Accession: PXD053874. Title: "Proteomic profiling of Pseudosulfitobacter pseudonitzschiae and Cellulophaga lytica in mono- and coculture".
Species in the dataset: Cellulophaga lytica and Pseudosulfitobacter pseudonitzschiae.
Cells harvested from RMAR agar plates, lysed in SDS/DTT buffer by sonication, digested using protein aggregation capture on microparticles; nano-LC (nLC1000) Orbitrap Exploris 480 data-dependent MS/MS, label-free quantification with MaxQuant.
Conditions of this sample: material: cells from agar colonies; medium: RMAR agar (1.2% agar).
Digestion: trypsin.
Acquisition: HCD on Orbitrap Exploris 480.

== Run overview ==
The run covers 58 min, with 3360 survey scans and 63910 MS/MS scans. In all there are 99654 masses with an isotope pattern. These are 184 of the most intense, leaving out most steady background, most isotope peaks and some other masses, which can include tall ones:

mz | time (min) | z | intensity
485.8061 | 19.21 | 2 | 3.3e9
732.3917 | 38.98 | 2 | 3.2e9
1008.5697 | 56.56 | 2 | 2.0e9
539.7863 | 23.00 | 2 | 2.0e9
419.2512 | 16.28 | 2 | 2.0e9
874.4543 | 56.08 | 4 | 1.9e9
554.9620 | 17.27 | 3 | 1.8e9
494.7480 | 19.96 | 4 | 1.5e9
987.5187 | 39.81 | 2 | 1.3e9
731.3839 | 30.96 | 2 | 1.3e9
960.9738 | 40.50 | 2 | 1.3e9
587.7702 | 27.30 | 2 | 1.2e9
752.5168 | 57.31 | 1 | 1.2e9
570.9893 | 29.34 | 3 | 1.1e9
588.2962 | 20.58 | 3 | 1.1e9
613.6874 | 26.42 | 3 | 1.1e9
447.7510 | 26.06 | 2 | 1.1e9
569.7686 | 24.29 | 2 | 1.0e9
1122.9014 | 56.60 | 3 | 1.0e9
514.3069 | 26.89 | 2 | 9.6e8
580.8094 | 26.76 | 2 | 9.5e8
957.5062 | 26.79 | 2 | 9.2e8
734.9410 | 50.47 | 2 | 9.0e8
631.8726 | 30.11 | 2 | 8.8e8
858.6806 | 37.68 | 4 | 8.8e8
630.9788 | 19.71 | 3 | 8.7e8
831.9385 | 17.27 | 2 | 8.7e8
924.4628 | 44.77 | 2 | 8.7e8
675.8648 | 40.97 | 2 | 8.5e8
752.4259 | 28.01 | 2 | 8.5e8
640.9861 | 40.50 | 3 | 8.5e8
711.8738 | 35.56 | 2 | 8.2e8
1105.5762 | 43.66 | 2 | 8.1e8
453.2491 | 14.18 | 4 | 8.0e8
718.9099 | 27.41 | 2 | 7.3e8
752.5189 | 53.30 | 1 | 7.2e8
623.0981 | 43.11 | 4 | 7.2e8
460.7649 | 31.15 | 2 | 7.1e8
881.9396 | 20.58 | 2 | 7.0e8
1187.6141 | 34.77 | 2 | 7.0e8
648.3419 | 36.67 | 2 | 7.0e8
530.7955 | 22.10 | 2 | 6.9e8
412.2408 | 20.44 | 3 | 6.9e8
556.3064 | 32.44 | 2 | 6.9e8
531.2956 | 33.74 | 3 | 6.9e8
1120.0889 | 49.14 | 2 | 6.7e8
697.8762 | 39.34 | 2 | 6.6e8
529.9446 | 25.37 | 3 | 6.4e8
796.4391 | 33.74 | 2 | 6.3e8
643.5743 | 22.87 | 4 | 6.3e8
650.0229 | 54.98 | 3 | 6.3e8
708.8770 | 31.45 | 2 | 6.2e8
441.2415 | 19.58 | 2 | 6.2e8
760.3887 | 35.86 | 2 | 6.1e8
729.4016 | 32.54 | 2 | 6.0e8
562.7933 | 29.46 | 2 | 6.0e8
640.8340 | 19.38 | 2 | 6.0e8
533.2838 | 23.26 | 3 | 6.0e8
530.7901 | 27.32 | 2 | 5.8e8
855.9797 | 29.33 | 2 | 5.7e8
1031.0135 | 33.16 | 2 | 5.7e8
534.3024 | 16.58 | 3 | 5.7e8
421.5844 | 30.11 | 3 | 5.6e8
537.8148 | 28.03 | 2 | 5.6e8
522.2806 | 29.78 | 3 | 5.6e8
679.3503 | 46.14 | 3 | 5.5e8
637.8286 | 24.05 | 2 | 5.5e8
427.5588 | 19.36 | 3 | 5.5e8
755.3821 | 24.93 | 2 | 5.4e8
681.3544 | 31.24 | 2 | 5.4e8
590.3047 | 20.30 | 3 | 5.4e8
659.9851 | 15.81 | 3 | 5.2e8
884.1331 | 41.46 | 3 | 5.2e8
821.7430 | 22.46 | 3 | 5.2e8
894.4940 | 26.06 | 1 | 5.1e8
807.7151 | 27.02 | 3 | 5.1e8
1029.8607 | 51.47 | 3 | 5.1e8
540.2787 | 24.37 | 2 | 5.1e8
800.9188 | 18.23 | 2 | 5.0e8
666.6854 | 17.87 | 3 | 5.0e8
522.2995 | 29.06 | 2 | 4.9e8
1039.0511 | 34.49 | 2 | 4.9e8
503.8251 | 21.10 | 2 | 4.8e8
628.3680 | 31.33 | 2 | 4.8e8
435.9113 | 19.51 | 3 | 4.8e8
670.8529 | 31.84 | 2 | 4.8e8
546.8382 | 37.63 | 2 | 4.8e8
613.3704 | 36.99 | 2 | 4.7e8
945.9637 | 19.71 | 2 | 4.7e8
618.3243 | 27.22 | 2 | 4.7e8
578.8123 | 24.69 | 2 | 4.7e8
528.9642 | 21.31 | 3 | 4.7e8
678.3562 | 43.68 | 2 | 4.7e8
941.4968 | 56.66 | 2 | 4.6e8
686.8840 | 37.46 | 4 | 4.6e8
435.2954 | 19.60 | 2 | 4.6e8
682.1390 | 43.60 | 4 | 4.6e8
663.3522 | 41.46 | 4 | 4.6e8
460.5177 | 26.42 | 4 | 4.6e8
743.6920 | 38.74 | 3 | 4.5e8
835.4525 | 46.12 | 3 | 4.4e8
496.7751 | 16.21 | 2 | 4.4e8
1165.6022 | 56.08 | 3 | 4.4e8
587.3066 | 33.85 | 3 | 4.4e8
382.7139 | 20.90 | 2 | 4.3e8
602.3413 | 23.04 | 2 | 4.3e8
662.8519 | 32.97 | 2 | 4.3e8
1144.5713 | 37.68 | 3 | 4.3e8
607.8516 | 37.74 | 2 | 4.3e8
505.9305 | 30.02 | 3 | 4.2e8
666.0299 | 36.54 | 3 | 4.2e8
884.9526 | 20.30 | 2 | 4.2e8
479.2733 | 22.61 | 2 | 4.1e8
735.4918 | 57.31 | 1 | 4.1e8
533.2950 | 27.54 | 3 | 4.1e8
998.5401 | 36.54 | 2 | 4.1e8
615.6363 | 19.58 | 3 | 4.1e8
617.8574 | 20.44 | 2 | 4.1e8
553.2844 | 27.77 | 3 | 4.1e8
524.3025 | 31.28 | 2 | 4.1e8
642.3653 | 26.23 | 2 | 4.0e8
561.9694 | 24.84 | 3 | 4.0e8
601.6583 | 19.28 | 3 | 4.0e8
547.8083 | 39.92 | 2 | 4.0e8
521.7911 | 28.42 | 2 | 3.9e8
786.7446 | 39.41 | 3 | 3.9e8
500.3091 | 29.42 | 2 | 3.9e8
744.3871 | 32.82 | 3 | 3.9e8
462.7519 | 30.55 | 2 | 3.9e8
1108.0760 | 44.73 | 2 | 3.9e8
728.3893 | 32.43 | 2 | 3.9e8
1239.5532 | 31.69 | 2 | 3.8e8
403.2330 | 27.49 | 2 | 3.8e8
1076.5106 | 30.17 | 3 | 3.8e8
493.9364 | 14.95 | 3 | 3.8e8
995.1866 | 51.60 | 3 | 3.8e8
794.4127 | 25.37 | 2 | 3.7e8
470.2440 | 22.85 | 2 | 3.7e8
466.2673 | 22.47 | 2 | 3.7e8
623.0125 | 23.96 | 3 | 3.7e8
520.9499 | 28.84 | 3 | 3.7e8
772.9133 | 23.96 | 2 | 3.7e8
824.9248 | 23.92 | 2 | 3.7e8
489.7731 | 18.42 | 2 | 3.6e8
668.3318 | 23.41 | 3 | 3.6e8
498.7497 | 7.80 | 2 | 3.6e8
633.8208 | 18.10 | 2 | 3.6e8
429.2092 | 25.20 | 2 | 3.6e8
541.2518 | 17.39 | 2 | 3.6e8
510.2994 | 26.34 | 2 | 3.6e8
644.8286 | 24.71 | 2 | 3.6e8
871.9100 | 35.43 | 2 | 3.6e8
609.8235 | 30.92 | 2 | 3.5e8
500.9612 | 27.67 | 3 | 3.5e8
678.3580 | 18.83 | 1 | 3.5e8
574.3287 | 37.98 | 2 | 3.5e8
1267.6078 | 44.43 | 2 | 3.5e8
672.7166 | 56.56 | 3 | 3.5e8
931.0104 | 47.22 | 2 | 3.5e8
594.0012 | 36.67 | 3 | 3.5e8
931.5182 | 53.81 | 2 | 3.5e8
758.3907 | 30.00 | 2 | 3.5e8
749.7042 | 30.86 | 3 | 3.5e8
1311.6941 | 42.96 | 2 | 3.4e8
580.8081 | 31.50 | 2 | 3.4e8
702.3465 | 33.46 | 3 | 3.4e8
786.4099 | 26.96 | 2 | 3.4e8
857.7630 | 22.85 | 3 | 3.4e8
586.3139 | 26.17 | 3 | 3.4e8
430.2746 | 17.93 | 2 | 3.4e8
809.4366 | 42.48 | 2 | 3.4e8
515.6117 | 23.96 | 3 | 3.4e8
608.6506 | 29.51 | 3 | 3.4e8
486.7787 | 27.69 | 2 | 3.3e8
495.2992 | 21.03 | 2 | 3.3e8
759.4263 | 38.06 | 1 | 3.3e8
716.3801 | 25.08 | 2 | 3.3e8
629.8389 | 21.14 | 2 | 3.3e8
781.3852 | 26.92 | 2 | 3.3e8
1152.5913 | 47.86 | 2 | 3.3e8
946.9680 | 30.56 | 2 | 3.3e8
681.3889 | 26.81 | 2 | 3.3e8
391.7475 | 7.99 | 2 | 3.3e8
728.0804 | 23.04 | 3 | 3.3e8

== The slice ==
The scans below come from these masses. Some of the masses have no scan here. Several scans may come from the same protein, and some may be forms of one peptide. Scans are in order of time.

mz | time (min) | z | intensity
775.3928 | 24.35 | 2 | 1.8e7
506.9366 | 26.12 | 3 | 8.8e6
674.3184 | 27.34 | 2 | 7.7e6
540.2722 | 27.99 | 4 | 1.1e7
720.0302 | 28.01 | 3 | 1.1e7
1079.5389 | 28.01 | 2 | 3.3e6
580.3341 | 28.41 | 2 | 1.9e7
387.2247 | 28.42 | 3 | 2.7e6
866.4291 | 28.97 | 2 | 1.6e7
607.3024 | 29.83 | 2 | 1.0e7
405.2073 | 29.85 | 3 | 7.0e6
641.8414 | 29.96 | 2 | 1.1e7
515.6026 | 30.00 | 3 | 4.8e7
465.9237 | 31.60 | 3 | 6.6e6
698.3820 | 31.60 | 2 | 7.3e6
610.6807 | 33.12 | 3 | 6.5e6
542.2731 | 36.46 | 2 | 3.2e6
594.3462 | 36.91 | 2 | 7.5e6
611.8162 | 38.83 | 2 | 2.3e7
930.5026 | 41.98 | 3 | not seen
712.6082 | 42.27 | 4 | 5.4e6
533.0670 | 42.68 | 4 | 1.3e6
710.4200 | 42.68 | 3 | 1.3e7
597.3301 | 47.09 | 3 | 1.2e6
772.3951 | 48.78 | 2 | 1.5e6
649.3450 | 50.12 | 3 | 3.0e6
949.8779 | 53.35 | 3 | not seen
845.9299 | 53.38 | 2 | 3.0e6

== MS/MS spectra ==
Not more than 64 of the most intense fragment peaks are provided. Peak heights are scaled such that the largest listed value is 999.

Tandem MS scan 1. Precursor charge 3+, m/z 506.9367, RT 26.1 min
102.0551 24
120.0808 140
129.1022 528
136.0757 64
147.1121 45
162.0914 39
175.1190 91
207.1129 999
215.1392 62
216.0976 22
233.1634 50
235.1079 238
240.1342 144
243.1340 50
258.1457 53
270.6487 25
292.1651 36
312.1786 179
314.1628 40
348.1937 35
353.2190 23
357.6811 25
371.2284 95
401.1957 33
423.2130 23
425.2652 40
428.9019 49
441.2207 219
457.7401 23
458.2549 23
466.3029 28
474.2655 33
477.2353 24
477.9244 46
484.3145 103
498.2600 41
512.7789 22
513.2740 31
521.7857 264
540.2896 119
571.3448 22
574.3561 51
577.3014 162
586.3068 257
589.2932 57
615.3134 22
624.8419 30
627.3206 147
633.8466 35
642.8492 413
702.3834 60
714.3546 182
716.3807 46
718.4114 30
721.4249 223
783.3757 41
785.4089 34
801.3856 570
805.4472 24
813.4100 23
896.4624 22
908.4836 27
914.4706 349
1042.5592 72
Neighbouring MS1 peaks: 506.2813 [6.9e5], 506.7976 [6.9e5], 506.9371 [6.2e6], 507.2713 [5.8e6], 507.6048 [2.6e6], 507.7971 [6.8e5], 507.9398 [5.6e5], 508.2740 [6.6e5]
Explained peaks:
y1	175.1190
y2	312.1786
y3	441.2207
y4	540.2896
y4(2+)	270.6487
y5	627.3206
y5(2+)	314.1628
y6	714.3546
y6(2+)	357.6811
y7	801.3856
y7(2+)	401.1957
y8	914.4706
y8(2+)	457.7401
y9	1042.5592
y9(2+)	521.7857
y10(2+)	586.3068
y11(2+)	642.8492
y11(3+)	428.9019
y12(2+)	716.3807
y12(3+)	477.9244
b2	235.1079
b3	348.1937
b4	477.2353
b6	718.4114
b7	805.4472
y3-H2O	423.2130
y7-H2O	783.3757
y8-H2O	896.4624
y9-H2O(2+)	512.7789
y9-NH3(2+)	513.2740
y10-H2O(2+)	577.3014
y11-H2O(2+)	633.8466
a2	207.1129
internal-IE-CO	215.1392
internal-EK-H2O	240.1342
internal-IE	243.1340
internal-EK	258.1457
internal-IEK-H2O	353.2190
internal-IEK	371.2284
internal-IEKI	484.3145
immonium E	102.0551
immonium F	120.0808
Candidate: SFIEKISSSVEHR (0.99)
Protein: Polyphosphate kinase (ppk, F0RIP0)

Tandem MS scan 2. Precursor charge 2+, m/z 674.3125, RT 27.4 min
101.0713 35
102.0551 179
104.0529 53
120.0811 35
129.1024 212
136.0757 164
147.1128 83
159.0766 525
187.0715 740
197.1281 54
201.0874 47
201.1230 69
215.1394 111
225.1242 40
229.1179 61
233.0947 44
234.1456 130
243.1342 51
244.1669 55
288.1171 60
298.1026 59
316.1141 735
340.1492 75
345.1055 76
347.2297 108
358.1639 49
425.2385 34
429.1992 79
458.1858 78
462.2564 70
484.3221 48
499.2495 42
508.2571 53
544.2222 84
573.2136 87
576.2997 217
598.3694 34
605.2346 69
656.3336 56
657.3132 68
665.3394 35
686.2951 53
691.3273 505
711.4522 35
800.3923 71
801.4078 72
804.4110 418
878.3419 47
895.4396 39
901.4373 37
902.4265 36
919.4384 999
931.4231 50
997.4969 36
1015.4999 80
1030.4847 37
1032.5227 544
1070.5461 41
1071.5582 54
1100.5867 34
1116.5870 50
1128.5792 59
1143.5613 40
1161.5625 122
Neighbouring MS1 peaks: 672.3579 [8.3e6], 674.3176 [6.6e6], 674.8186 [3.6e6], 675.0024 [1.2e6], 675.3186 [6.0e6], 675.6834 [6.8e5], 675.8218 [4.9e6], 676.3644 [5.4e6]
Explained peaks:
y1	147.1128
y2	234.1456
y3	347.2297
y4	462.2564
y5	576.2997
y6	691.3273
y7	804.4110
y8	919.4384
y9	1032.5227
y10	1161.5625
b2	187.0715
b3	316.1141
b4	429.1992
b5	544.2222
b6	657.3132
y1-H2O	129.1024
y9-NH3	1015.4999
y9-NH3(2+)	508.2571
y10-H2O	1143.5613
b3-H2O	298.1026
a2	159.0766
a3	288.1171
internal-AE	201.0874
internal-LS	201.1230
internal-EL-CO	215.1394
internal-EL-H2O	225.1242
internal-LD	229.1179
internal-EL	243.1342
internal-ELD-H2O	340.1492
internal-DND	345.1055
internal-ELD	358.1639
internal-DIDN	458.1858
immonium E	102.0551
Candidate: DAELDIDNDLSK (0.90)
Protein: Polyphosphate kinase (ppk, F0RIP0)

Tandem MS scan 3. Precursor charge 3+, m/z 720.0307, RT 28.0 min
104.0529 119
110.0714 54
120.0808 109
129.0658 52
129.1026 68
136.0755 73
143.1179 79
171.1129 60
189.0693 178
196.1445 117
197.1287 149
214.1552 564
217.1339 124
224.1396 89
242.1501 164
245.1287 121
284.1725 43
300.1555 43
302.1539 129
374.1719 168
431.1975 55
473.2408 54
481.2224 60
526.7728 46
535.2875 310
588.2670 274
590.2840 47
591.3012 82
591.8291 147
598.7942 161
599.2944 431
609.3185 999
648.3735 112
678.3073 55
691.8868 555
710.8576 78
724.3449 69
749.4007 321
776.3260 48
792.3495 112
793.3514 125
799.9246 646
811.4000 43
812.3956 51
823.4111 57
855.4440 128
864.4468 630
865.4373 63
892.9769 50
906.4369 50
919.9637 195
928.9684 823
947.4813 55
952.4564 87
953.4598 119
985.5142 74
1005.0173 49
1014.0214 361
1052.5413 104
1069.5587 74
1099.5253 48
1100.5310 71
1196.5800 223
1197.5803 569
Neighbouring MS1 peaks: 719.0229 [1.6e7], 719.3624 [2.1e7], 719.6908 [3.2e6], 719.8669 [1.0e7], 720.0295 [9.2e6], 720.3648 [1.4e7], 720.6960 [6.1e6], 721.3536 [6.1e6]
Explained peaks:
y9	1069.5587
y9(2+)	535.2875
y10(2+)	591.8291
y11(2+)	648.3735
y12(2+)	691.8868
y13(2+)	749.4007
y14(2+)	799.9246
y15(2+)	864.4468
y16(2+)	928.9684
y17(2+)	985.5142
y18(2+)	1014.0214
b2	189.0693
b3	302.1539
b4	431.1975
y9-NH3	1052.5413
y9-NH3(2+)	526.7728
y15-H2O(2+)	855.4440
y16-H2O(2+)	919.9637
y18-H2O(2+)	1005.0173
internal-GI-CO	143.1179
internal-GI	171.1129
internal-GIE	300.1555
immonium M	104.0529
immonium H	110.0714
immonium Y	136.0755
Candidate: MGIEETDSIIPGGIYHNRR (0.99)
Protein: Polyphosphate kinase (ppk, F0RIP0)
Probable co-eluting peptide: QIPFEVDPPMHK/2 at m/z 719.37, with b2 242.1501, y2 284.1725, y5 609.3185, y6 724.3449, y7 823.4111, y8 952.4564, y9 1099.5253, y10 1196.5800

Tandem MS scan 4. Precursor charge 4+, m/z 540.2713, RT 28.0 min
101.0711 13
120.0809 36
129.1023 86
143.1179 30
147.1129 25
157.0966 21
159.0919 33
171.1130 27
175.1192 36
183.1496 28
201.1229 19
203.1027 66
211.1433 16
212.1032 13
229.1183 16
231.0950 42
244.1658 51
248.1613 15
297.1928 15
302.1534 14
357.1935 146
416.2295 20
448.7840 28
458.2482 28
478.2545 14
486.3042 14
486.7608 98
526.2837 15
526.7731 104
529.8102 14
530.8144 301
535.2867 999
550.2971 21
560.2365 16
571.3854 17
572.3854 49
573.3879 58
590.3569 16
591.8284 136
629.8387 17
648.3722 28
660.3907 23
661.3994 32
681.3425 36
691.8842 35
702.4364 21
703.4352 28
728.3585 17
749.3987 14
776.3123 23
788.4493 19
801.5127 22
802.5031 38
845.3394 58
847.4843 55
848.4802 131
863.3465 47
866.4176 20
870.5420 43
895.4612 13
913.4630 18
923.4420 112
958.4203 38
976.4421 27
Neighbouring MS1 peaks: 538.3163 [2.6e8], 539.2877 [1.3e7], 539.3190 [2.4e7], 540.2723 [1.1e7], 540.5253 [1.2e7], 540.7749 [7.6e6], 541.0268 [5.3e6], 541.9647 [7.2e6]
Same neutral mass as scan 3, in a different charge state and at about the same time. Shared peaks include scan 3's b3, y9(2+), y10(2+), y11(2+), y12(2+) and y13(2+).
Explained peaks:
y1	175.1192
y7(2+)	458.2482
y8(2+)	486.7608
y9(2+)	535.2867
y9(3+)	357.1935
y10(2+)	591.8284
y11(2+)	648.3722
y12(2+)	691.8842
y13(2+)	749.3987
b3	302.1534
b5	560.2365
b7	776.3123
b8	863.3465
y5-NH3	728.3585
y9-NH3(2+)	526.7731
b8-H2O	845.3394
b9-H2O	958.4203
internal-GI-CO	143.1179
internal-GI	171.1130
internal-IP-CO	183.1496
internal-SI	201.1229
internal-IP	211.1433
internal-PGG	212.1032
Candidate: MGIEETDSIIPGGIYHNRR (0.90)
Protein: Polyphosphate kinase (ppk, F0RIP0)

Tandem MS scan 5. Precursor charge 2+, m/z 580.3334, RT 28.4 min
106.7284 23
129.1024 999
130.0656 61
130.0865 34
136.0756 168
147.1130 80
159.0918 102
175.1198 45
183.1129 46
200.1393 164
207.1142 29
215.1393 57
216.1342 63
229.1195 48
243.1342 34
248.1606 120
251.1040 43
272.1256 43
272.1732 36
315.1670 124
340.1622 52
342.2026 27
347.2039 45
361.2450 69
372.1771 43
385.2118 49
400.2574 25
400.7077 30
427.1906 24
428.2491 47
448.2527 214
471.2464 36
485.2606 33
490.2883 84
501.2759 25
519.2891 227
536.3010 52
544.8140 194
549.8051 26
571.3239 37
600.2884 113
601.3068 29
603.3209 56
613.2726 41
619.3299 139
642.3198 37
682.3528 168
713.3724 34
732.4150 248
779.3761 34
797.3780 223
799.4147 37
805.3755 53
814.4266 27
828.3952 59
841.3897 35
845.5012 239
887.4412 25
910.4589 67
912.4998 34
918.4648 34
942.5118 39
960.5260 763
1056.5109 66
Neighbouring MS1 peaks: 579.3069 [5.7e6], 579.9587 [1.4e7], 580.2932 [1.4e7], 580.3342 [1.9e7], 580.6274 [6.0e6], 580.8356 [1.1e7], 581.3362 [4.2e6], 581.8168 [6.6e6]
Explained peaks:
y1	147.1130
y2	248.1606
y3	361.2450
y4	490.2883
y5	619.3299
y6	732.4150
y7	845.5012
y8	960.5260
y9(2+)	544.8140
b2	200.1393
b3	315.1670
b4	428.2491
b7	799.4147
b8	912.4998
y1-H2O	129.1024
y1-NH3	130.0865
y8-H2O	942.5118
y9-NH3(2+)	536.3010
b2-NH3	183.1129
a4	400.2574
precursor-H2O(2+)	571.3239
internal-IT	215.1393
internal-DL	229.1195
internal-LE	243.1342
internal-DLL	342.2026
internal-LEE	372.1771
internal-DLLE	471.2464
internal-LLEE	485.2606
Candidate: AKDLLEEITK (0.99)
Protein: Polyphosphate kinase (ppk, F0RIP0)
Probable co-eluting peptide: SKPNQSWLDYATTAR/3 at m/z 579.96, with y1 175.1198, b2 216.1342, y3 347.2039, y4 448.2527, y5 519.2891, b6 642.3198, y6 682.3528, y7 797.3780, b7 828.3952, y8 910.4589, b9 1056.5109

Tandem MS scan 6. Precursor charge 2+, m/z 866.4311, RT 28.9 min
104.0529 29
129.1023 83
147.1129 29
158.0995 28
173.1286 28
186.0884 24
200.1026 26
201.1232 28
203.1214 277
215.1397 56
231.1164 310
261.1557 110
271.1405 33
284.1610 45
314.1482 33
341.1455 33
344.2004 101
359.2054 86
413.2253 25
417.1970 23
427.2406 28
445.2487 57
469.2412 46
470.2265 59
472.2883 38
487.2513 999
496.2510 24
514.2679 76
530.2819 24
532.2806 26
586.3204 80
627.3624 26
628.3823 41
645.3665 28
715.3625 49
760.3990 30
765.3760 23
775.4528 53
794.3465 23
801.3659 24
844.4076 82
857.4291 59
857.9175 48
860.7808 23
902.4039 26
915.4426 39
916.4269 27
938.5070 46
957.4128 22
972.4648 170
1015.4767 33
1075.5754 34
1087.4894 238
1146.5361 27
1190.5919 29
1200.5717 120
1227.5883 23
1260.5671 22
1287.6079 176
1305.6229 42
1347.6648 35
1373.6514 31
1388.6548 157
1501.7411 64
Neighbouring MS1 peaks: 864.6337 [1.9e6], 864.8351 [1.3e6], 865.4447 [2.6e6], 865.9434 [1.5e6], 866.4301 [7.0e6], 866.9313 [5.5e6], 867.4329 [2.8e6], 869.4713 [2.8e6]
Explained peaks:
y1	147.1129
y2	261.1557
y4	487.2513
y5	586.3204
y6	715.3625
y7	844.4076
y8	915.4426
y9	972.4648
y10	1087.4894
y11	1200.5717
y12	1287.6079
y13	1388.6548
y14	1501.7411
b2	231.1164
b3	344.2004
b4	445.2487
b5	532.2806
b6	645.3665
b7	760.3990
b11	1146.5361
y1-H2O	129.1023
y4-H2O	469.2412
y4-NH3	470.2265
b4-H2O	427.2406
b5-H2O	514.2679
b12-H2O	1227.5883
a2	203.1214
precursor-H2O(2+)	857.4291
precursor-NH3(2+)	857.9175
internal-SL-CO	173.1286
internal-SL	201.1232
internal-LT	215.1397
internal-PEN	341.1455
internal-TSLD	417.1970
immonium M	104.0529
Candidate: MVLTSLDGAEEVPENK (0.99)
Protein: Polyphosphate kinase (ppk, F0RIP0)

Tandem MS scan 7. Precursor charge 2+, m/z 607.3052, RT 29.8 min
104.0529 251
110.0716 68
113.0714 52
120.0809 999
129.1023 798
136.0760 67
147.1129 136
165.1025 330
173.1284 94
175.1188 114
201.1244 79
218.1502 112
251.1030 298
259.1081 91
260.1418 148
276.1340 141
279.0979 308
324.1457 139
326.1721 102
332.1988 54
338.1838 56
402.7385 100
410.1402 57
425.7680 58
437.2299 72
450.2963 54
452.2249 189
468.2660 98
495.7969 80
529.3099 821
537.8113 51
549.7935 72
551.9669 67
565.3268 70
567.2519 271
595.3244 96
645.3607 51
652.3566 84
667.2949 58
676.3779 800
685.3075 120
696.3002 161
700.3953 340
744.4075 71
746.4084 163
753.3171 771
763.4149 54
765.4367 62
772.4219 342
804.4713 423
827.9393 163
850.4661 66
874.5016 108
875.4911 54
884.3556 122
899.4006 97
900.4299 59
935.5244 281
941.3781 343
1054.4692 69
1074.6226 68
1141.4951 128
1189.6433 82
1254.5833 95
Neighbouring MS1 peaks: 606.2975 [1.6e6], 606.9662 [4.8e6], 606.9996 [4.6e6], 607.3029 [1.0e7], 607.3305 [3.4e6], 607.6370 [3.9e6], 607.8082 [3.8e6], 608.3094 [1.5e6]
Explained peaks:
y1	175.1188
y5	529.3099
y6	676.3779
y7	804.4713
y7(2+)	402.7385
y8	935.5244
y8(2+)	468.2660
y9(2+)	549.7935
b2	279.0979
b3	410.1402
b5	685.3075
b5-H2O	667.2949
a2	251.1030
internal-SL-CO	173.1284
internal-SL	201.1244
internal-MK	260.1418
immonium M	104.0529
immonium F	120.0809
immonium Y	136.0760
Candidate: DYMKFPSLGR (0.99)
Protein: Polyphosphate kinase (ppk, F0RIP0)

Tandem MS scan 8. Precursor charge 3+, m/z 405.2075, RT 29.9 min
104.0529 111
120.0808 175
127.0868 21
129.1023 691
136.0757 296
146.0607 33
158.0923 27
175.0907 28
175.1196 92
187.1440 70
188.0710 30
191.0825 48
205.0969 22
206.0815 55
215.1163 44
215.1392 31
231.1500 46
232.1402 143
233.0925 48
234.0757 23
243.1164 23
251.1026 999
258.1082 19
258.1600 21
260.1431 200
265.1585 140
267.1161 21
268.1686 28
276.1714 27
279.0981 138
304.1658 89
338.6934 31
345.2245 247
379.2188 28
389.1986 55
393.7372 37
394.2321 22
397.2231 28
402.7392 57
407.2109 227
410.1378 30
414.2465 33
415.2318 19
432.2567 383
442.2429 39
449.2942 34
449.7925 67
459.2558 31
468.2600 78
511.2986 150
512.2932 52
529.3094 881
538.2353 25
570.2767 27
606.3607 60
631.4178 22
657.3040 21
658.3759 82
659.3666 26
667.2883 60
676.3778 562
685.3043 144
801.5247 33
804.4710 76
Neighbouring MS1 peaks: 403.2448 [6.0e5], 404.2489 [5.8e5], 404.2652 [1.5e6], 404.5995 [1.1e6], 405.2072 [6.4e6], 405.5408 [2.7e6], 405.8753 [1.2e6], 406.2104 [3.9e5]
Same neutral mass as scan 7, in a different charge state and at about the same time. The peaks in common include that scan's b3, b5, y1, y5, y6, y7, y7(2+) and y8(2+).
Explained peaks:
y1	175.1196
y2	232.1402
y3	345.2245
y4	432.2567
y5	529.3094
y5(2+)	265.1585
y6	676.3778
y6(2+)	338.6934
y7	804.4710
y7(2+)	402.7392
y8(2+)	468.2600
b2	279.0981
b3	410.1378
b4	538.2353
b5	685.3043
y1-NH3	158.0923
y2-NH3	215.1163
y4-H2O	414.2465
y4-NH3	415.2318
y5-H2O	511.2986
y7-H2O(2+)	393.7372
y8-H2O(2+)	459.2558
b5-H2O	667.2883
a2	251.1026
a5	657.3040
internal-MK	260.1431
internal-KF	276.1714
internal-MKF	407.2109
internal-YMKF	570.2767
immonium M	104.0529
immonium F	120.0808
immonium Y	136.0757
Candidate: DYMKFPSLGR (0.99)
Protein: Polyphosphate kinase (ppk, F0RIP0)

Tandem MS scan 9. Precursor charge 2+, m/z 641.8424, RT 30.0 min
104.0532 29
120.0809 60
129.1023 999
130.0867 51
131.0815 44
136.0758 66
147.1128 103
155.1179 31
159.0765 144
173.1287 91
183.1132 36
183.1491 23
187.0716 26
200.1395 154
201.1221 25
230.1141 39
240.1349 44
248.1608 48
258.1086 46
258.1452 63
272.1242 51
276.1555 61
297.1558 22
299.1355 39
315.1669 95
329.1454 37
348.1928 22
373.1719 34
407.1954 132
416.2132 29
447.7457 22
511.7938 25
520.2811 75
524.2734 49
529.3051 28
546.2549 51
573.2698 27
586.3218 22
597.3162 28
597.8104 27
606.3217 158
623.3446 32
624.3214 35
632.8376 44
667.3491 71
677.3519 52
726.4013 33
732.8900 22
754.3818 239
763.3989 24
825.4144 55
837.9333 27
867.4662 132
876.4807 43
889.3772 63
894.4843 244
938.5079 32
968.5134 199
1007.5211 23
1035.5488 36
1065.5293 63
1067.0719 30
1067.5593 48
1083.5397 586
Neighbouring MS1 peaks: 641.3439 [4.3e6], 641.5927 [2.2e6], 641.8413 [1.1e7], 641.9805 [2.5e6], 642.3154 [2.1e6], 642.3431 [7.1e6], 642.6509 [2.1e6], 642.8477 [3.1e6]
Explained peaks:
y1	147.1128
y2	276.1555
y3	407.1954
y4	520.2811
y5	667.3491
y6	754.3818
y7	867.4662
y8	968.5134
y9	1083.5397
y10(2+)	606.3217
b2	200.1395
b3	315.1669
b4	416.2132
b7	763.3989
b8	876.4807
b9	1007.5211
y1-H2O	129.1023
y1-NH3	130.0867
y2-H2O	258.1452
y9-H2O	1065.5293
y10-H2O(2+)	597.3162
y10-NH3(2+)	597.8104
b2-NH3	183.1132
b3-H2O	297.1558
precursor-H2O(2+)	632.8376
internal-LS-CO	173.1287
internal-LS	201.1221
internal-LSF	348.1928
immonium M	104.0532
immonium F	120.0809
Candidate: AKDTLSFLMEK (0.99)
Protein: Polyphosphate kinase (ppk, F0RIP0)

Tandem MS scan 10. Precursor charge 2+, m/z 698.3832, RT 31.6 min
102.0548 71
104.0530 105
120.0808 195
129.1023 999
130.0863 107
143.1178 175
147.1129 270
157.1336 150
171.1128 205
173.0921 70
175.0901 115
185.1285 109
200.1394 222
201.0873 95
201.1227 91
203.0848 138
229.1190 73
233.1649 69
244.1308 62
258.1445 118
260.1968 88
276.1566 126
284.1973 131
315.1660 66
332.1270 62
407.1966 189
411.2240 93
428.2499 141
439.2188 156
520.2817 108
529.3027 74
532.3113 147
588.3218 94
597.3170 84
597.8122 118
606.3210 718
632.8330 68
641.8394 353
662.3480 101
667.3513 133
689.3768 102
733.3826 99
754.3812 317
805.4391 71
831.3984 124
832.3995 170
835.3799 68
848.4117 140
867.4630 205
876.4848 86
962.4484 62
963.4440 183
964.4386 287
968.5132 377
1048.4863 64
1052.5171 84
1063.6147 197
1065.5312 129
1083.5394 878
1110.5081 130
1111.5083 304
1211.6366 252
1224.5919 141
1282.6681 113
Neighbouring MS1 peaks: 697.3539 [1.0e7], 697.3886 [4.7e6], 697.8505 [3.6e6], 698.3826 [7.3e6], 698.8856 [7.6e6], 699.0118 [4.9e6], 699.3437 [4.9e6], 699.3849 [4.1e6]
Compared with scan 9, this peptide measures about 113.08 Da heavier. Shared peaks include scan 9's y3, y4, y5, y6, y7, y8, y9 and y10(2+). Moved by the same mass: that scan's b3 to 428.2499 (b4 here), b4 to 529.3027 (b5 here), b7 to 876.4848 (b8 here).
Explained peaks:
y1	147.1129
y2	276.1566
y3	407.1966
y4	520.2817
y5	667.3513
y6	754.3812
y7	867.4630
y8	968.5132
y9	1083.5394
y10	1211.6366
y10(2+)	606.3210
y11	1282.6681
y11(2+)	641.8394
b2	185.1285
b4	428.2499
b5	529.3027
b8	876.4848
y1-H2O	129.1023
y1-NH3	130.0863
y2-H2O	258.1445
y9-H2O	1065.5312
y10-H2O(2+)	597.3170
y10-NH3(2+)	597.8122
y11-H2O(2+)	632.8330
b4-NH3	411.2240
a2	157.1336
precursor-H2O(2+)	689.3768
internal-AK	200.1394
internal-LS	201.1227
internal-KD	244.1308
internal-AKD	315.1660
immonium E	102.0548
immonium M	104.0530
immonium F	120.0808
Candidate: IAKDTLSFLMEK (0.99)
Protein: Polyphosphate kinase (ppk, F0RIP0)

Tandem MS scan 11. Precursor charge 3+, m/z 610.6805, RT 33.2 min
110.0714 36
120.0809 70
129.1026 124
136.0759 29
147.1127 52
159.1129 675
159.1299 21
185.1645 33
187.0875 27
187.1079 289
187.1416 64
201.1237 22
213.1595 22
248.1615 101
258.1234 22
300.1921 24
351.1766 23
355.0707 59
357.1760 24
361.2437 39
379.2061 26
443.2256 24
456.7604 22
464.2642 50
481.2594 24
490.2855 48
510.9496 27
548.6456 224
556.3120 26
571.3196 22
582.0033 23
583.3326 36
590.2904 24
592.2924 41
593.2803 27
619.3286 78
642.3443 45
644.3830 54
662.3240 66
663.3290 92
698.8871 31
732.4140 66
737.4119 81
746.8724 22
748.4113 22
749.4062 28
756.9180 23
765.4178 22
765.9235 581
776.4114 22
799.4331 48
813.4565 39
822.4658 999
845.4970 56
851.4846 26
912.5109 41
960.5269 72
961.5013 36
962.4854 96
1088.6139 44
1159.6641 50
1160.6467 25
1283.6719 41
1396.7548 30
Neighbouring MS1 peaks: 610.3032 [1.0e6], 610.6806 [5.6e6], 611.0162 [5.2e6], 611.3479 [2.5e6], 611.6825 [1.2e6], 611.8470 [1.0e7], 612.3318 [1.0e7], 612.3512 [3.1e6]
Relative to scan 5, this peptide measures about 670.37 Da heavier. Recurring here: scan 5's y1, y2, y3, y4, y5, y6, y7 and y8.
Explained peaks:
y1	147.1127
y2	248.1615
y3	361.2437
y4	490.2855
y5	619.3286
y6	732.4140
y7	845.4970
y8	960.5269
y9	1088.6139
y10	1159.6641
y11(2+)	644.3830
y13(2+)	737.4119
y14(2+)	765.9235
y14(3+)	510.9496
y15(2+)	822.4658
y15(3+)	548.6456
b2	187.1079
b3	300.1921
y1-H2O	129.1026
y14-H2O(2+)	756.9180
y15-H2O(2+)	813.4565
a2	159.1129
internal-VL-CO	185.1645
internal-VL	213.1595
internal-LGGE	357.1760
Candidate: SVLGGEKAKDLLEEITK (0.99)
Protein: Polyphosphate kinase (ppk, F0RIP0)

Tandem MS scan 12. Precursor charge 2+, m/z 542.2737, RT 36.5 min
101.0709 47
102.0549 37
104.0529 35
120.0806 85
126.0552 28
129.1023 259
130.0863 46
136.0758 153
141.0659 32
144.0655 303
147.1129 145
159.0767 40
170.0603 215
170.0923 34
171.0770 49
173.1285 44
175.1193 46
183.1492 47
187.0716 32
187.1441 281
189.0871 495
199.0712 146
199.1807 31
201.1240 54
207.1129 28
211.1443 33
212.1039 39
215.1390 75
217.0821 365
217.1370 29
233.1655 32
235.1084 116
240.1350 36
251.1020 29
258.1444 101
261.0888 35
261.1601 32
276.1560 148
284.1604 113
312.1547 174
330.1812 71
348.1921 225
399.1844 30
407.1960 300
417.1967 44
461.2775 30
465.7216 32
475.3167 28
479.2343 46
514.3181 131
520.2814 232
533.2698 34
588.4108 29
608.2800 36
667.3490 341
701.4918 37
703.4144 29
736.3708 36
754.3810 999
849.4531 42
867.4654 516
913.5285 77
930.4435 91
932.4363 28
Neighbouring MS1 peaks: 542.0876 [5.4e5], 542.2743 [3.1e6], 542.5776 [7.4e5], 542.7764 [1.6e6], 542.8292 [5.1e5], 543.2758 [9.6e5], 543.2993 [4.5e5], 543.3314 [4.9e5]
Compared with scan 9, the neutral mass is about 199.14 Da lighter. Shared peaks include scan 9's y1, y2, y3, y4, y5, y6 and y7. Shifted by that mass: that scan's b4 to 217.0821 (b2 here).
Explained peaks:
y1	147.1129
y2	276.1560
y3	407.1960
y4	520.2814
y5	667.3490
y6	754.3810
y7	867.4654
b2	217.0821
b4	417.1967
y1-H2O	129.1023
y1-NH3	130.0863
y2-H2O	258.1444
y6-H2O	736.3708
y7-H2O	849.4531
b2-H2O	199.0712
b3-H2O	312.1547
b4-H2O	399.1844
a2	189.0871
precursor-H2O(2+)	533.2698
internal-LS-CO	173.1285
internal-TL-CO	187.1441
internal-LS	201.1240
internal-SF-CO	207.1129
internal-TL	215.1390
internal-FL-CO	233.1655
internal-SF	235.1084
internal-ME	261.0888
internal-FL	261.1601
internal-LSF-H2O	330.1812
internal-LSF	348.1921
internal-LSFL	461.2775
internal-SFLM	479.2343
immonium E	102.0549
immonium M	104.0529
immonium F	120.0806
Candidate: DTLSFLMEK (0.99)
Protein: Polyphosphate kinase (ppk, F0RIP0)

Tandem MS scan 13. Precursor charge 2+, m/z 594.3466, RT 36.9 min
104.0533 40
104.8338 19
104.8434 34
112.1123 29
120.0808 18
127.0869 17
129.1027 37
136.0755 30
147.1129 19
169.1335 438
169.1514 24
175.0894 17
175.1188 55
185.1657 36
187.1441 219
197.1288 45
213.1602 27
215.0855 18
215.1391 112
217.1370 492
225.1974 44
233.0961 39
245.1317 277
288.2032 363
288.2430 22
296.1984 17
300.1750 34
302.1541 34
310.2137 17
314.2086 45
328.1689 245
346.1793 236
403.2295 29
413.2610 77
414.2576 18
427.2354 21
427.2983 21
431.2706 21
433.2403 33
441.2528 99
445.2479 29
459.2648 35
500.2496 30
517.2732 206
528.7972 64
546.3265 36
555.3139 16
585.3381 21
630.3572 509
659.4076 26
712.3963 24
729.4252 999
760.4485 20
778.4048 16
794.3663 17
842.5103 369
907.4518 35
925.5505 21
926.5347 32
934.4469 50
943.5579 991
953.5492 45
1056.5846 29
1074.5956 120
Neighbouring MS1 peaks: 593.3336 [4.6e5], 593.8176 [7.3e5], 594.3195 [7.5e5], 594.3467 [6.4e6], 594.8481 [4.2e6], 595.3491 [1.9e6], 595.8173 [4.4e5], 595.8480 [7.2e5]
Explained peaks:
y1	175.1188
y2	288.2032
y3	403.2295
y4	517.2732
y5	630.3572
y6	729.4252
y7	842.5103
y8	943.5579
y9	1074.5956
b2	245.1317
b3	346.1793
b4	459.2648
y4-NH3	500.2496
y6-NH3	712.3963
y8-H2O	925.5505
y8-NH3	926.5347
y9-H2O	1056.5846
y9-H2O(2+)	528.7972
b3-H2O	328.1689
b4-H2O	441.2528
a2	217.1370
a4	431.2706
precursor-H2O(2+)	585.3381
internal-IV-CO	185.1657
internal-TI-CO	187.1441
internal-TI-H2O	197.1288
internal-IV	213.1602
internal-MT-H2O	215.0855
internal-TI	215.1391
internal-MT	233.0961
internal-TIV-H2O	296.1984
internal-TIV	314.2086
internal-MTIV	445.2479
immonium M	104.0533
Candidate: LMTIVLNDLR (0.99)
Protein: Polyphosphate kinase (ppk, F0RIP0)
Probable co-eluting peptide: LIDHAIDELTLITGQK/3 at m/z 594.00, with y1 147.1129, y4 433.2403, y5 546.3265, y6 659.4076, b7 778.4048, b8 907.4518

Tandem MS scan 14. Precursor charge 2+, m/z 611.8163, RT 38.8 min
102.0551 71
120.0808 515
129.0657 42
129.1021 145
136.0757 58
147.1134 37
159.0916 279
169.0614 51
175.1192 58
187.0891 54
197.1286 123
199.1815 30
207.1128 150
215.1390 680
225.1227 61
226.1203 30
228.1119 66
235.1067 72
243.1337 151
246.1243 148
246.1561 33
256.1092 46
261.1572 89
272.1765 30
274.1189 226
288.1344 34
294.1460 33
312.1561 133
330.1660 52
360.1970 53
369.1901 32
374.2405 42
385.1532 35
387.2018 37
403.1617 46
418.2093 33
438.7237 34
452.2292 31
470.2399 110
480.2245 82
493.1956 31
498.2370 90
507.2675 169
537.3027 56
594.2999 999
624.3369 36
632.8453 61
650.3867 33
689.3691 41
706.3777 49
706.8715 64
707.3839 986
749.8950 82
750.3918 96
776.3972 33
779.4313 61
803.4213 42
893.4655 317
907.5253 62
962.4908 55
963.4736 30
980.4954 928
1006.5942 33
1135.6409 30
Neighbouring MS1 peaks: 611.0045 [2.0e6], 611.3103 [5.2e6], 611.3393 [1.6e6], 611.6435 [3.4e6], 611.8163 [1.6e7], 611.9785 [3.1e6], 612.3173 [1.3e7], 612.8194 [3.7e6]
Explained peaks:
y1	175.1192
y2	246.1561
y3	360.1970
y4	507.2675
y5	594.2999
y6	707.3839
y7	893.4655
y8	980.4954
b2	243.1337
b3	330.1660
y6-H2O	689.3691
y7-NH3(2+)	438.7237
y8-H2O	962.4908
y8-NH3	963.4736
b2-H2O	225.1227
b3-H2O	312.1561
b4-H2O	498.2370
a1	102.0551
a2	215.1390
internal-SF-CO	207.1128
internal-SF	235.1067
internal-SW-CO	246.1243
internal-SW-H2O	256.1092
internal-SW	274.1189
internal-ISW-H2O	369.1901
internal-ISW	387.2018
immonium F	120.0808
immonium W	159.0916
Candidate: EISWLSFNAR (0.99)
Protein: Polyphosphate kinase (ppk, F0RIP0)
Probable co-eluting peptide: EGFSFEEVKELYLNK/3 at m/z 611.31, with y1 147.1134, y2 261.1572, y3 374.2405, y4 537.3027, y5 650.3867, y6 779.4313, y7 907.5253, y8 1006.5942, y9 1135.6409

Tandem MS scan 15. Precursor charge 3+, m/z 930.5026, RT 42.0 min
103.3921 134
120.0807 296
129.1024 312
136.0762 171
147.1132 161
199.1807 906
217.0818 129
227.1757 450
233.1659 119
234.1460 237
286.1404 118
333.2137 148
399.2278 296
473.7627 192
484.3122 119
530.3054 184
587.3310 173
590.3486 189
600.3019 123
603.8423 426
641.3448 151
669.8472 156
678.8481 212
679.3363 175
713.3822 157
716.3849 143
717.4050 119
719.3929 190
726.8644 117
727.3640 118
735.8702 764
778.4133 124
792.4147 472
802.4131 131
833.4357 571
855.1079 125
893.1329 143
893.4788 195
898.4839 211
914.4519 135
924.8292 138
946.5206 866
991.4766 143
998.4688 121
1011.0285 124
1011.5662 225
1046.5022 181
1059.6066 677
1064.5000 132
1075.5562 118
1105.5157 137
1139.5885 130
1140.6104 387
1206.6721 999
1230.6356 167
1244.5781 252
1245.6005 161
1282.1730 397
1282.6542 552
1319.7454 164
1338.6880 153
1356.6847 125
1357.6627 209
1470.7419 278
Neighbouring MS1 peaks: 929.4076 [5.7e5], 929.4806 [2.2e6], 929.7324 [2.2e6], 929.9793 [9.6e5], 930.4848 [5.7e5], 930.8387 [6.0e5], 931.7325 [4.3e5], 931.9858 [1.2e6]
Explained peaks:
y1	147.1132
y2	234.1460
y3	333.2137
y5	590.3486
y6	719.3929
y7	833.4357
y8	946.5206
y8(2+)	473.7627
y9	1059.6066
y9(2+)	530.3054
y10	1206.6721
y10(2+)	603.8423
y11	1319.7454
y12(2+)	717.4050
y17(2+)	1011.0285
y19(2+)	1139.5885
y22(2+)	1282.1730
y22(3+)	855.1079
y23(2+)	1338.6880
b2	227.1757
b4	399.2278
b6	641.3448
b8	898.4839
b9	1011.5662
b10	1140.6104
b12	1356.6847
b12(2+)	678.8481
b13	1470.7419
b13(2+)	735.8702
b14(2+)	792.4147
y1-H2O	129.1024
b12-H2O(2+)	669.8472
b13-H2O(2+)	726.8644
b13-NH3(2+)	727.3640
a2	199.1807
precursor-NH3(3+)	924.8292
internal-ES	217.0818
internal-LGD	286.1404
immonium F	120.0807
Candidate: ILGDIEKELESENIFIINEKEVSK (0.99)
Protein: Polyphosphate kinase (ppk, F0RIP0)

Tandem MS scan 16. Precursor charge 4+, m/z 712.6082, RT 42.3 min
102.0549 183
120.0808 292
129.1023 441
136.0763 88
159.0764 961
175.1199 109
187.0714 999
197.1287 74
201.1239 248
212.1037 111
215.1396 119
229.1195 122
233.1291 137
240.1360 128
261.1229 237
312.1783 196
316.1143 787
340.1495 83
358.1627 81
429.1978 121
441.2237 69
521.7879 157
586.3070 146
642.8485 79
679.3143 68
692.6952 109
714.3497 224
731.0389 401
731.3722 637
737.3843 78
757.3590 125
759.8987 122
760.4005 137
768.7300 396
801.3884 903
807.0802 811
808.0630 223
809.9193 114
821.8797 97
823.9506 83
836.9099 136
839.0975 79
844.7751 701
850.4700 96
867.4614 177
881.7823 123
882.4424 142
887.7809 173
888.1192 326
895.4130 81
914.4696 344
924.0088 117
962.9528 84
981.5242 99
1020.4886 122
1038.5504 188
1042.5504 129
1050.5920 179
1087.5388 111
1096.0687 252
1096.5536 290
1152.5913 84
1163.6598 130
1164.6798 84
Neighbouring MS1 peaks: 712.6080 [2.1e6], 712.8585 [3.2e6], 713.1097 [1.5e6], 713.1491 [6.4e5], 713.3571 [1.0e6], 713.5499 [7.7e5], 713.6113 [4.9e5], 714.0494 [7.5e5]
Against scan 1, this peptide measures about 1328.62 Da heavier. Shared peaks include that scan's y3, y6, y7, y8, y9, y9(2+), y10(2+) and y11(2+).
Explained peaks:
y1	175.1199
y2	312.1783
y3	441.2237
y6	714.3497
y7	801.3884
y8	914.4696
y9	1042.5504
y9(2+)	521.7879
y10(2+)	586.3070
y11(2+)	642.8485
y13(2+)	759.8987
y14(2+)	823.9506
y15(2+)	867.4614
y16(2+)	924.0088
y17(2+)	981.5242
y18(2+)	1038.5504
y18(3+)	692.6952
y19(2+)	1096.0687
y19(3+)	731.0389
y20(2+)	1152.5913
y20(3+)	768.7300
y21(3+)	807.0802
y22(3+)	844.7751
y23(3+)	887.7809
b2	187.0714
b3	316.1143
b4	429.1978
y19-NH3(2+)	1087.5388
a2	159.0764
internal-LS	201.1239
internal-LD	229.1195
internal-ELD-H2O	340.1495
internal-ELD	358.1627
immonium E	102.0549
immonium F	120.0808
y19(3+) iso1	731.3722
y13(2+) iso1	760.4005
y23(3+) iso1	888.1192
Candidate: DAELDIDNDLSKSFIEKISSSVEHR (0.99)
Protein: Polyphosphate kinase (ppk, F0RIP0)

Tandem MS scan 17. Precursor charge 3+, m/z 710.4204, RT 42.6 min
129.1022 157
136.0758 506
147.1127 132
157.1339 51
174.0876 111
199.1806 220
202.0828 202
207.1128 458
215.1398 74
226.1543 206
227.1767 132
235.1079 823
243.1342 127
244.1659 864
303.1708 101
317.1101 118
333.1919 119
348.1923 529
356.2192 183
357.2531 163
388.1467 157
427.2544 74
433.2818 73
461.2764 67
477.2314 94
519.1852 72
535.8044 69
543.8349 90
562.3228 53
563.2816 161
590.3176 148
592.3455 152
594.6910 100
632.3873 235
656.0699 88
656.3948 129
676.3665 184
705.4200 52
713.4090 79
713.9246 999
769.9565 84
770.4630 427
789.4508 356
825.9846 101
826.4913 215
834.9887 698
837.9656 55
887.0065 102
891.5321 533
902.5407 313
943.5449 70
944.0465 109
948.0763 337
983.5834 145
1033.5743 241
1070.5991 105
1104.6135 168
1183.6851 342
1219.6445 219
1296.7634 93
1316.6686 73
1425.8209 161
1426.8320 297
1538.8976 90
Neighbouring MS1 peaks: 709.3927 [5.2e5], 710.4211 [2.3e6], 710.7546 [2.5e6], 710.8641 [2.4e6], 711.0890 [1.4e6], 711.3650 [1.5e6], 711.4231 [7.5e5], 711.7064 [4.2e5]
Explained peaks:
y1	147.1127
y2	244.1659
y3	357.2531
y9(2+)	543.8349
y12	1426.8320
y12(2+)	713.9246
y13(2+)	770.4630
y14(2+)	834.9887
y15(2+)	891.5321
y15(3+)	594.6910
y16(2+)	948.0763
y16(3+)	632.3873
y17(2+)	983.5834
b2	235.1079
b3	348.1923
b4	461.2764
b5	590.3176
b15(2+)	887.0065
b16(2+)	943.5449
y1-H2O	129.1022
y2-H2O	226.1543
y10-H2O	1183.6851
y10-H2O(2+)	592.3455
y11-H2O(2+)	656.3948
y14-H2O(2+)	825.9846
a2	207.1128
a4	433.2818
a5	562.3228
internal-LI-CO	199.1806
internal-IE-CO	215.1398
internal-LI	227.1767
internal-IE	243.1342
internal-LIE	356.2192
internal-ALIE	427.2544
immonium Y	136.0758
b16(2+) iso1	944.0465
Candidate: YALIEIPKDIDRFVVLPK (0.99)
Protein: Polyphosphate kinase (ppk, F0RIP0)
Probable co-eluting peptide: NSDAMILLTEWK/2 at m/z 710.86, with b2 202.0828, b3 317.1101, y2 333.1919, b4 388.1467, b5 519.1852, y4 563.2816, y5 676.3665, y6 789.4508, y7 902.5407, y8 1033.5743, y9 1104.6135, y10 1219.6445

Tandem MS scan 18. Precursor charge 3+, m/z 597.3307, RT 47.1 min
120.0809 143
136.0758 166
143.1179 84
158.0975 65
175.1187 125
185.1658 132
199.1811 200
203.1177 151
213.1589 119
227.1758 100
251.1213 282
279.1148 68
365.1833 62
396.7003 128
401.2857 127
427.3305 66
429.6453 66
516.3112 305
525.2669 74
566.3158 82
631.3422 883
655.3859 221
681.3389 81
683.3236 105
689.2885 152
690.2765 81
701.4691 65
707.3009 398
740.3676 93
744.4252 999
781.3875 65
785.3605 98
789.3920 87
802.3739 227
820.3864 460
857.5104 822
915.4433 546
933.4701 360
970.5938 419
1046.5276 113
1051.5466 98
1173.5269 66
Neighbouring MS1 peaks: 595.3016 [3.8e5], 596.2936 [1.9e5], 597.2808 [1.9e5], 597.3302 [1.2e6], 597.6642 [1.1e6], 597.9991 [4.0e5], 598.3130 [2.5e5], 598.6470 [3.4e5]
Explained peaks:
y1	175.1187
y3	401.2857
y4	516.3112
y5	631.3422
y6	744.4252
y7	857.5104
y8	970.5938
b6	707.3009
b7	820.3864
b8	933.4701
b6-H2O	689.2885
b6-NH3	690.2765
b7-H2O	802.3739
internal-II-CO	199.1811
internal-II	227.1758
immonium Y	136.0758
Candidate: EGDKNYIIILDDLIR (0.99)
Protein: Polyphosphate kinase (ppk, F0RIP0)

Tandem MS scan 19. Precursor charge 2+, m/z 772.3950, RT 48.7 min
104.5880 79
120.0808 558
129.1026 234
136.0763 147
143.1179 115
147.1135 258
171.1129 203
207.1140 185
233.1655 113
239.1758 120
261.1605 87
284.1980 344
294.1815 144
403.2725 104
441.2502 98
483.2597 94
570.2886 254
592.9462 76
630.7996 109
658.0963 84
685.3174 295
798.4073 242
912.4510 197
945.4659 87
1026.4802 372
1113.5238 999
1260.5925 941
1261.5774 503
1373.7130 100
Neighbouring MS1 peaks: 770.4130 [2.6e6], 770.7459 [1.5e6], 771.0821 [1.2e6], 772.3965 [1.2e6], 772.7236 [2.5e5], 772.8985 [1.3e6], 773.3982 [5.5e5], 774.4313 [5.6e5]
Explained peaks:
y1	147.1135
y2	294.1815
y3	441.2502
y4	570.2886
y5	685.3174
y6	798.4073
y7	912.4510
y8	1026.4802
y9	1113.5238
y10	1260.5925
y10(2+)	630.7996
b2	171.1129
b3	284.1980
y1-H2O	129.1026
a2	143.1179
internal-IF-CO	233.1655
internal-IF	261.1605
immonium F	120.0808
Candidate: LGIFSNNLDEFFK (0.99)
Protein: Polyphosphate kinase (ppk, F0RIP0)

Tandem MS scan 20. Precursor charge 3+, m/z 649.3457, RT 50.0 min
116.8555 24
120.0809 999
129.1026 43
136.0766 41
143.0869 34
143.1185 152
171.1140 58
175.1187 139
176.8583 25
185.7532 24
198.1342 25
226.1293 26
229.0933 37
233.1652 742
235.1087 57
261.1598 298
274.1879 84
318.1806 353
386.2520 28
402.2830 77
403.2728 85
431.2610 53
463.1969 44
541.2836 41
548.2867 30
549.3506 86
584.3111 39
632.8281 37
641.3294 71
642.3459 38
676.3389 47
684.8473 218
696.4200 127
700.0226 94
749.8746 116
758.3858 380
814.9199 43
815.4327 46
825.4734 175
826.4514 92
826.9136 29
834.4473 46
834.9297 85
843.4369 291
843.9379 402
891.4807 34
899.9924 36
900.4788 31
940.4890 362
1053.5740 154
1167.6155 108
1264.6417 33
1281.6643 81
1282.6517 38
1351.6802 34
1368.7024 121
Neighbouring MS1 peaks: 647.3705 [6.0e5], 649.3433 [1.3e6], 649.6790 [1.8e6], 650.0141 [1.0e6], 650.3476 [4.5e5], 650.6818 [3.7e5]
Explained peaks:
y1	175.1187
y2	274.1879
y3	402.2830
y4	549.3506
y5	696.4200
y7	940.4890
y8	1053.5740
y9	1167.6155
y9(2+)	584.3111
y10	1281.6643
y10(2+)	641.3294
y11	1368.7024
y11(2+)	684.8473
y12(2+)	758.3858
y13(2+)	814.9199
y14(2+)	843.4369
b2	261.1598
b3	318.1806
b4	431.2610
y10-NH3	1264.6417
y10-NH3(2+)	632.8281
y11-NH3	1351.6802
y11-NH3(2+)	676.3389
y12-NH3(2+)	749.8746
y14-NH3(2+)	834.9297
a2	233.1652
a4	403.2728
internal-LG-CO	143.1185
internal-LG	171.1140
internal-NN	229.0933
internal-FS	235.1087
internal-FSNN	463.1969
immonium F	120.0809
y14(2+) iso1	843.9379
Candidate: FLGIFSNNLDEFFKVR (0.99)
Protein: Polyphosphate kinase (ppk, F0RIP0)

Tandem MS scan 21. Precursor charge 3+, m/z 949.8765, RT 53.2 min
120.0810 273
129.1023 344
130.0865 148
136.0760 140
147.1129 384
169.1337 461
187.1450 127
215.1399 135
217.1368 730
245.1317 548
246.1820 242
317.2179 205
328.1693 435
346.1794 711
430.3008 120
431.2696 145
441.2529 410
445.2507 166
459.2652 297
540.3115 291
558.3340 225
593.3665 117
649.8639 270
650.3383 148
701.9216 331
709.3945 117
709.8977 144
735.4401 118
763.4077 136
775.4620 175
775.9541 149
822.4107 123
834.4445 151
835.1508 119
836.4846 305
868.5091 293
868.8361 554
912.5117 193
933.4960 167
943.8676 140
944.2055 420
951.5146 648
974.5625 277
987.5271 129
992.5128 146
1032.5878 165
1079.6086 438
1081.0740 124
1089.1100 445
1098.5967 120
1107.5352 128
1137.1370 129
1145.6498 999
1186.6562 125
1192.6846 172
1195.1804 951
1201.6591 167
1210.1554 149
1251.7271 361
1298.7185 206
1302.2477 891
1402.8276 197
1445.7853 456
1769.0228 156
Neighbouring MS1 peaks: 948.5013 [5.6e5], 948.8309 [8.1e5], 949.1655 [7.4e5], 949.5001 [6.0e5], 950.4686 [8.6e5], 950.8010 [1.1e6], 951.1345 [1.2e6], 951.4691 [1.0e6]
Compared with scan 13, the neutral mass is about 1659.93 Da heavier. The peaks in common include that scan's b2, b3 and b4.
Explained peaks:
y1	147.1129
y2	246.1820
y3	317.2179
y4	430.3008
y5	593.3665
y7	735.4401
y8	836.4846
y9	951.5146
y10	1079.6086
y10(2+)	540.3115
y11	1192.6846
y13	1402.8276
y13(2+)	701.9216
y14(2+)	775.4620
y17(2+)	974.5625
y19(2+)	1089.1100
y20(2+)	1145.6498
y21(2+)	1195.1804
y22(2+)	1251.7271
y23(2+)	1302.2477
b2	245.1317
b3	346.1794
b4	459.2652
b5	558.3340
b11	1298.7185
b11(2+)	649.8639
b12	1445.7853
b15	1769.0228
y1-H2O	129.1023
y1-NH3	130.0865
y9-H2O	933.4960
y20-NH3(2+)	1137.1370
y21-NH3(2+)	1186.6562
b3-H2O	328.1693
b4-H2O	441.2529
b13-NH3(2+)	763.4077
a2	217.1368
a4	431.2696
precursor-H2O(3+)	943.8676
precursor-NH3(3+)	944.2055
internal-TI-CO	187.1450
internal-TI	215.1399
internal-MTIV	445.2507
immonium F	120.0810
immonium Y	136.0760
Candidate: LMTIVLNDLREFPLLKDTAAYLAVK (0.99)
Protein: Polyphosphate kinase (ppk, F0RIP0)

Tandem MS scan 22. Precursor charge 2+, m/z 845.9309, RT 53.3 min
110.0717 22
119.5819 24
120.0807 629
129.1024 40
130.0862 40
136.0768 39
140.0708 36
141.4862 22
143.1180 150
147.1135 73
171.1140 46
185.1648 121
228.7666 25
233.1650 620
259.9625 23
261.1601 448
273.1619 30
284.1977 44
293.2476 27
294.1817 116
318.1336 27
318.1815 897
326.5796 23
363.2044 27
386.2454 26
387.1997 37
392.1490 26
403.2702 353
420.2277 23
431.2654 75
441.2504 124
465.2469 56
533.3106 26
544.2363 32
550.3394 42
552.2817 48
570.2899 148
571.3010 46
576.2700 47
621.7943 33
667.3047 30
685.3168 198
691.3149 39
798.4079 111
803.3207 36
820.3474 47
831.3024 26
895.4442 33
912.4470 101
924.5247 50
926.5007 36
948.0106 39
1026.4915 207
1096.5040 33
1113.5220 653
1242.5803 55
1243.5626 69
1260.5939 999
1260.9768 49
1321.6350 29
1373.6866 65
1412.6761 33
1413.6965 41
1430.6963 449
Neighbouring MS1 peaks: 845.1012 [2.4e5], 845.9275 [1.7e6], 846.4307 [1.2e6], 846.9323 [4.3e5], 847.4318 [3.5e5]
Relative to scan 19, this peptide measures about 147.07 Da heavier. Shared peaks include scan 19's y3, y4, y5, y6, y7, y8, y9 and y10. Shifted by that mass: that scan's b2 to 318.1815 (b3 here), b3 to 431.2654 (b4 here).
Explained peaks:
y1	147.1135
y2	294.1817
y3	441.2504
y4	570.2899
y5	685.3168
y6	798.4079
y7	912.4470
y8	1026.4915
y9	1113.5220
y10	1260.5939
y11	1373.6866
y12	1430.6963
b2	261.1601
b3	318.1815
b4	431.2654
y1-H2O	129.1024
y1-NH3	130.0862
y4-H2O	552.2817
y5-H2O	667.3047
y9-NH3	1096.5040
y10-H2O	1242.5803
y10-NH3	1243.5626
y10-H2O(2+)	621.7943
y12-H2O	1412.6761
a2	233.1650
a4	403.2702
internal-LG-CO	143.1180
internal-LG	171.1140
internal-LGI	284.1977
internal-DEF	392.1490
immonium F	120.0807
Candidate: FLGIFSNNLDEFFK (0.99)
Protein: Polyphosphate kinase (ppk, F0RIP0)

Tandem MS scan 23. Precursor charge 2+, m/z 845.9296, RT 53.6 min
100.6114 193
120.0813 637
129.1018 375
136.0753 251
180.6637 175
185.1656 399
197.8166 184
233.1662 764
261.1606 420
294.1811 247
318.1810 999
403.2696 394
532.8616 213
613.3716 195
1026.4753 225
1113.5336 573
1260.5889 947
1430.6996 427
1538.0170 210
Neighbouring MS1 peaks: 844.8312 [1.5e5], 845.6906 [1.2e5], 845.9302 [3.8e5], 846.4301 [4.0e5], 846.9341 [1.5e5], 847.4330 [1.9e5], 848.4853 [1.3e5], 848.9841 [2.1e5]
Same precursor as scan 22 and at about the same time. Recurring here: scan 22's b2, b3, y2, y8, y9, y10 and y12.
Explained peaks:
y2	294.1811
y8	1026.4753
y9	1113.5336
y10	1260.5889
y12	1430.6996
b2	261.1606
b3	318.1810
y1-H2O	129.1018
a2	233.1662
immonium F	120.0813
Candidate: FLGIFSNNLDEFFK (0.90)
Protein: Polyphosphate kinase (ppk, F0RIP0)

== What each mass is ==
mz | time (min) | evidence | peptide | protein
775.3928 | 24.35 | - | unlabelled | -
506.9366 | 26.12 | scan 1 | SFIEKISSSVEHR | ppk
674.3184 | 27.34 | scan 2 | DAELDIDNDLSK | ppk
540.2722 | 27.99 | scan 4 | MGIEETDSIIPGGIYHNRR | ppk
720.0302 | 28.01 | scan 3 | MGIEETDSIIPGGIYHNRR | ppk
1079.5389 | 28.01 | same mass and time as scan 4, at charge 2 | MGIEETDSIIPGGIYHNRR | ppk
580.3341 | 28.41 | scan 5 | AKDLLEEITK | ppk
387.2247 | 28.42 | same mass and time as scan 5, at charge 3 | AKDLLEEITK | ppk
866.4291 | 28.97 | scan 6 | MVLTSLDGAEEVPENK | ppk
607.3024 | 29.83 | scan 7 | DYMKFPSLGR | ppk
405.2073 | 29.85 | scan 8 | DYMKFPSLGR | ppk
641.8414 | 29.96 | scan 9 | AKDTLSFLMEK | ppk
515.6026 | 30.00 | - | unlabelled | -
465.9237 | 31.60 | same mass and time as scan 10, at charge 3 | IAKDTLSFLMEK | ppk
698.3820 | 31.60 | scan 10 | IAKDTLSFLMEK | ppk
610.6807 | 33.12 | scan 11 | SVLGGEKAKDLLEEITK | ppk
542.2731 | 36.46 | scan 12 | DTLSFLMEK | ppk
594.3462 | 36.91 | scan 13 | LMTIVLNDLR | ppk
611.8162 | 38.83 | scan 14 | EISWLSFNAR | ppk
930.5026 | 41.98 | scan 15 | ILGDIEKELESENIFIINEKEVSK | ppk
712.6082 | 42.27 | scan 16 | DAELDIDNDLSKSFIEKISSSVEHR | ppk
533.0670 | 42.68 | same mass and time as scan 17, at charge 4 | YALIEIPKDIDRFVVLPK | ppk
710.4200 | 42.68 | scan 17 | YALIEIPKDIDRFVVLPK | ppk
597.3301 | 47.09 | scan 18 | EGDKNYIIILDDLIR | ppk
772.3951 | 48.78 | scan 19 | LGIFSNNLDEFFK | ppk
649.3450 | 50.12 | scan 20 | FLGIFSNNLDEFFKVR | ppk
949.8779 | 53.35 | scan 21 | LMTIVLNDLREFPLLKDTAAYLAVK | ppk
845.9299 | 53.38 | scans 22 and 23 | FLGIFSNNLDEFFK | ppk

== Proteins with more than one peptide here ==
- Scans 1, 2, 3, 4, 5, 6, 7, 8, 9, 10, 11, 12, 13, 14, 15, 16, 17, 18, 19, 20, 21, 22 and 23: 20 peptides of Polyphosphate kinase (ppk, F0RIP0). These scans cover residues 12-21, 39-54, 70-86, 98-121, 139-212, 237-261 and 275-315 of its 691 residues.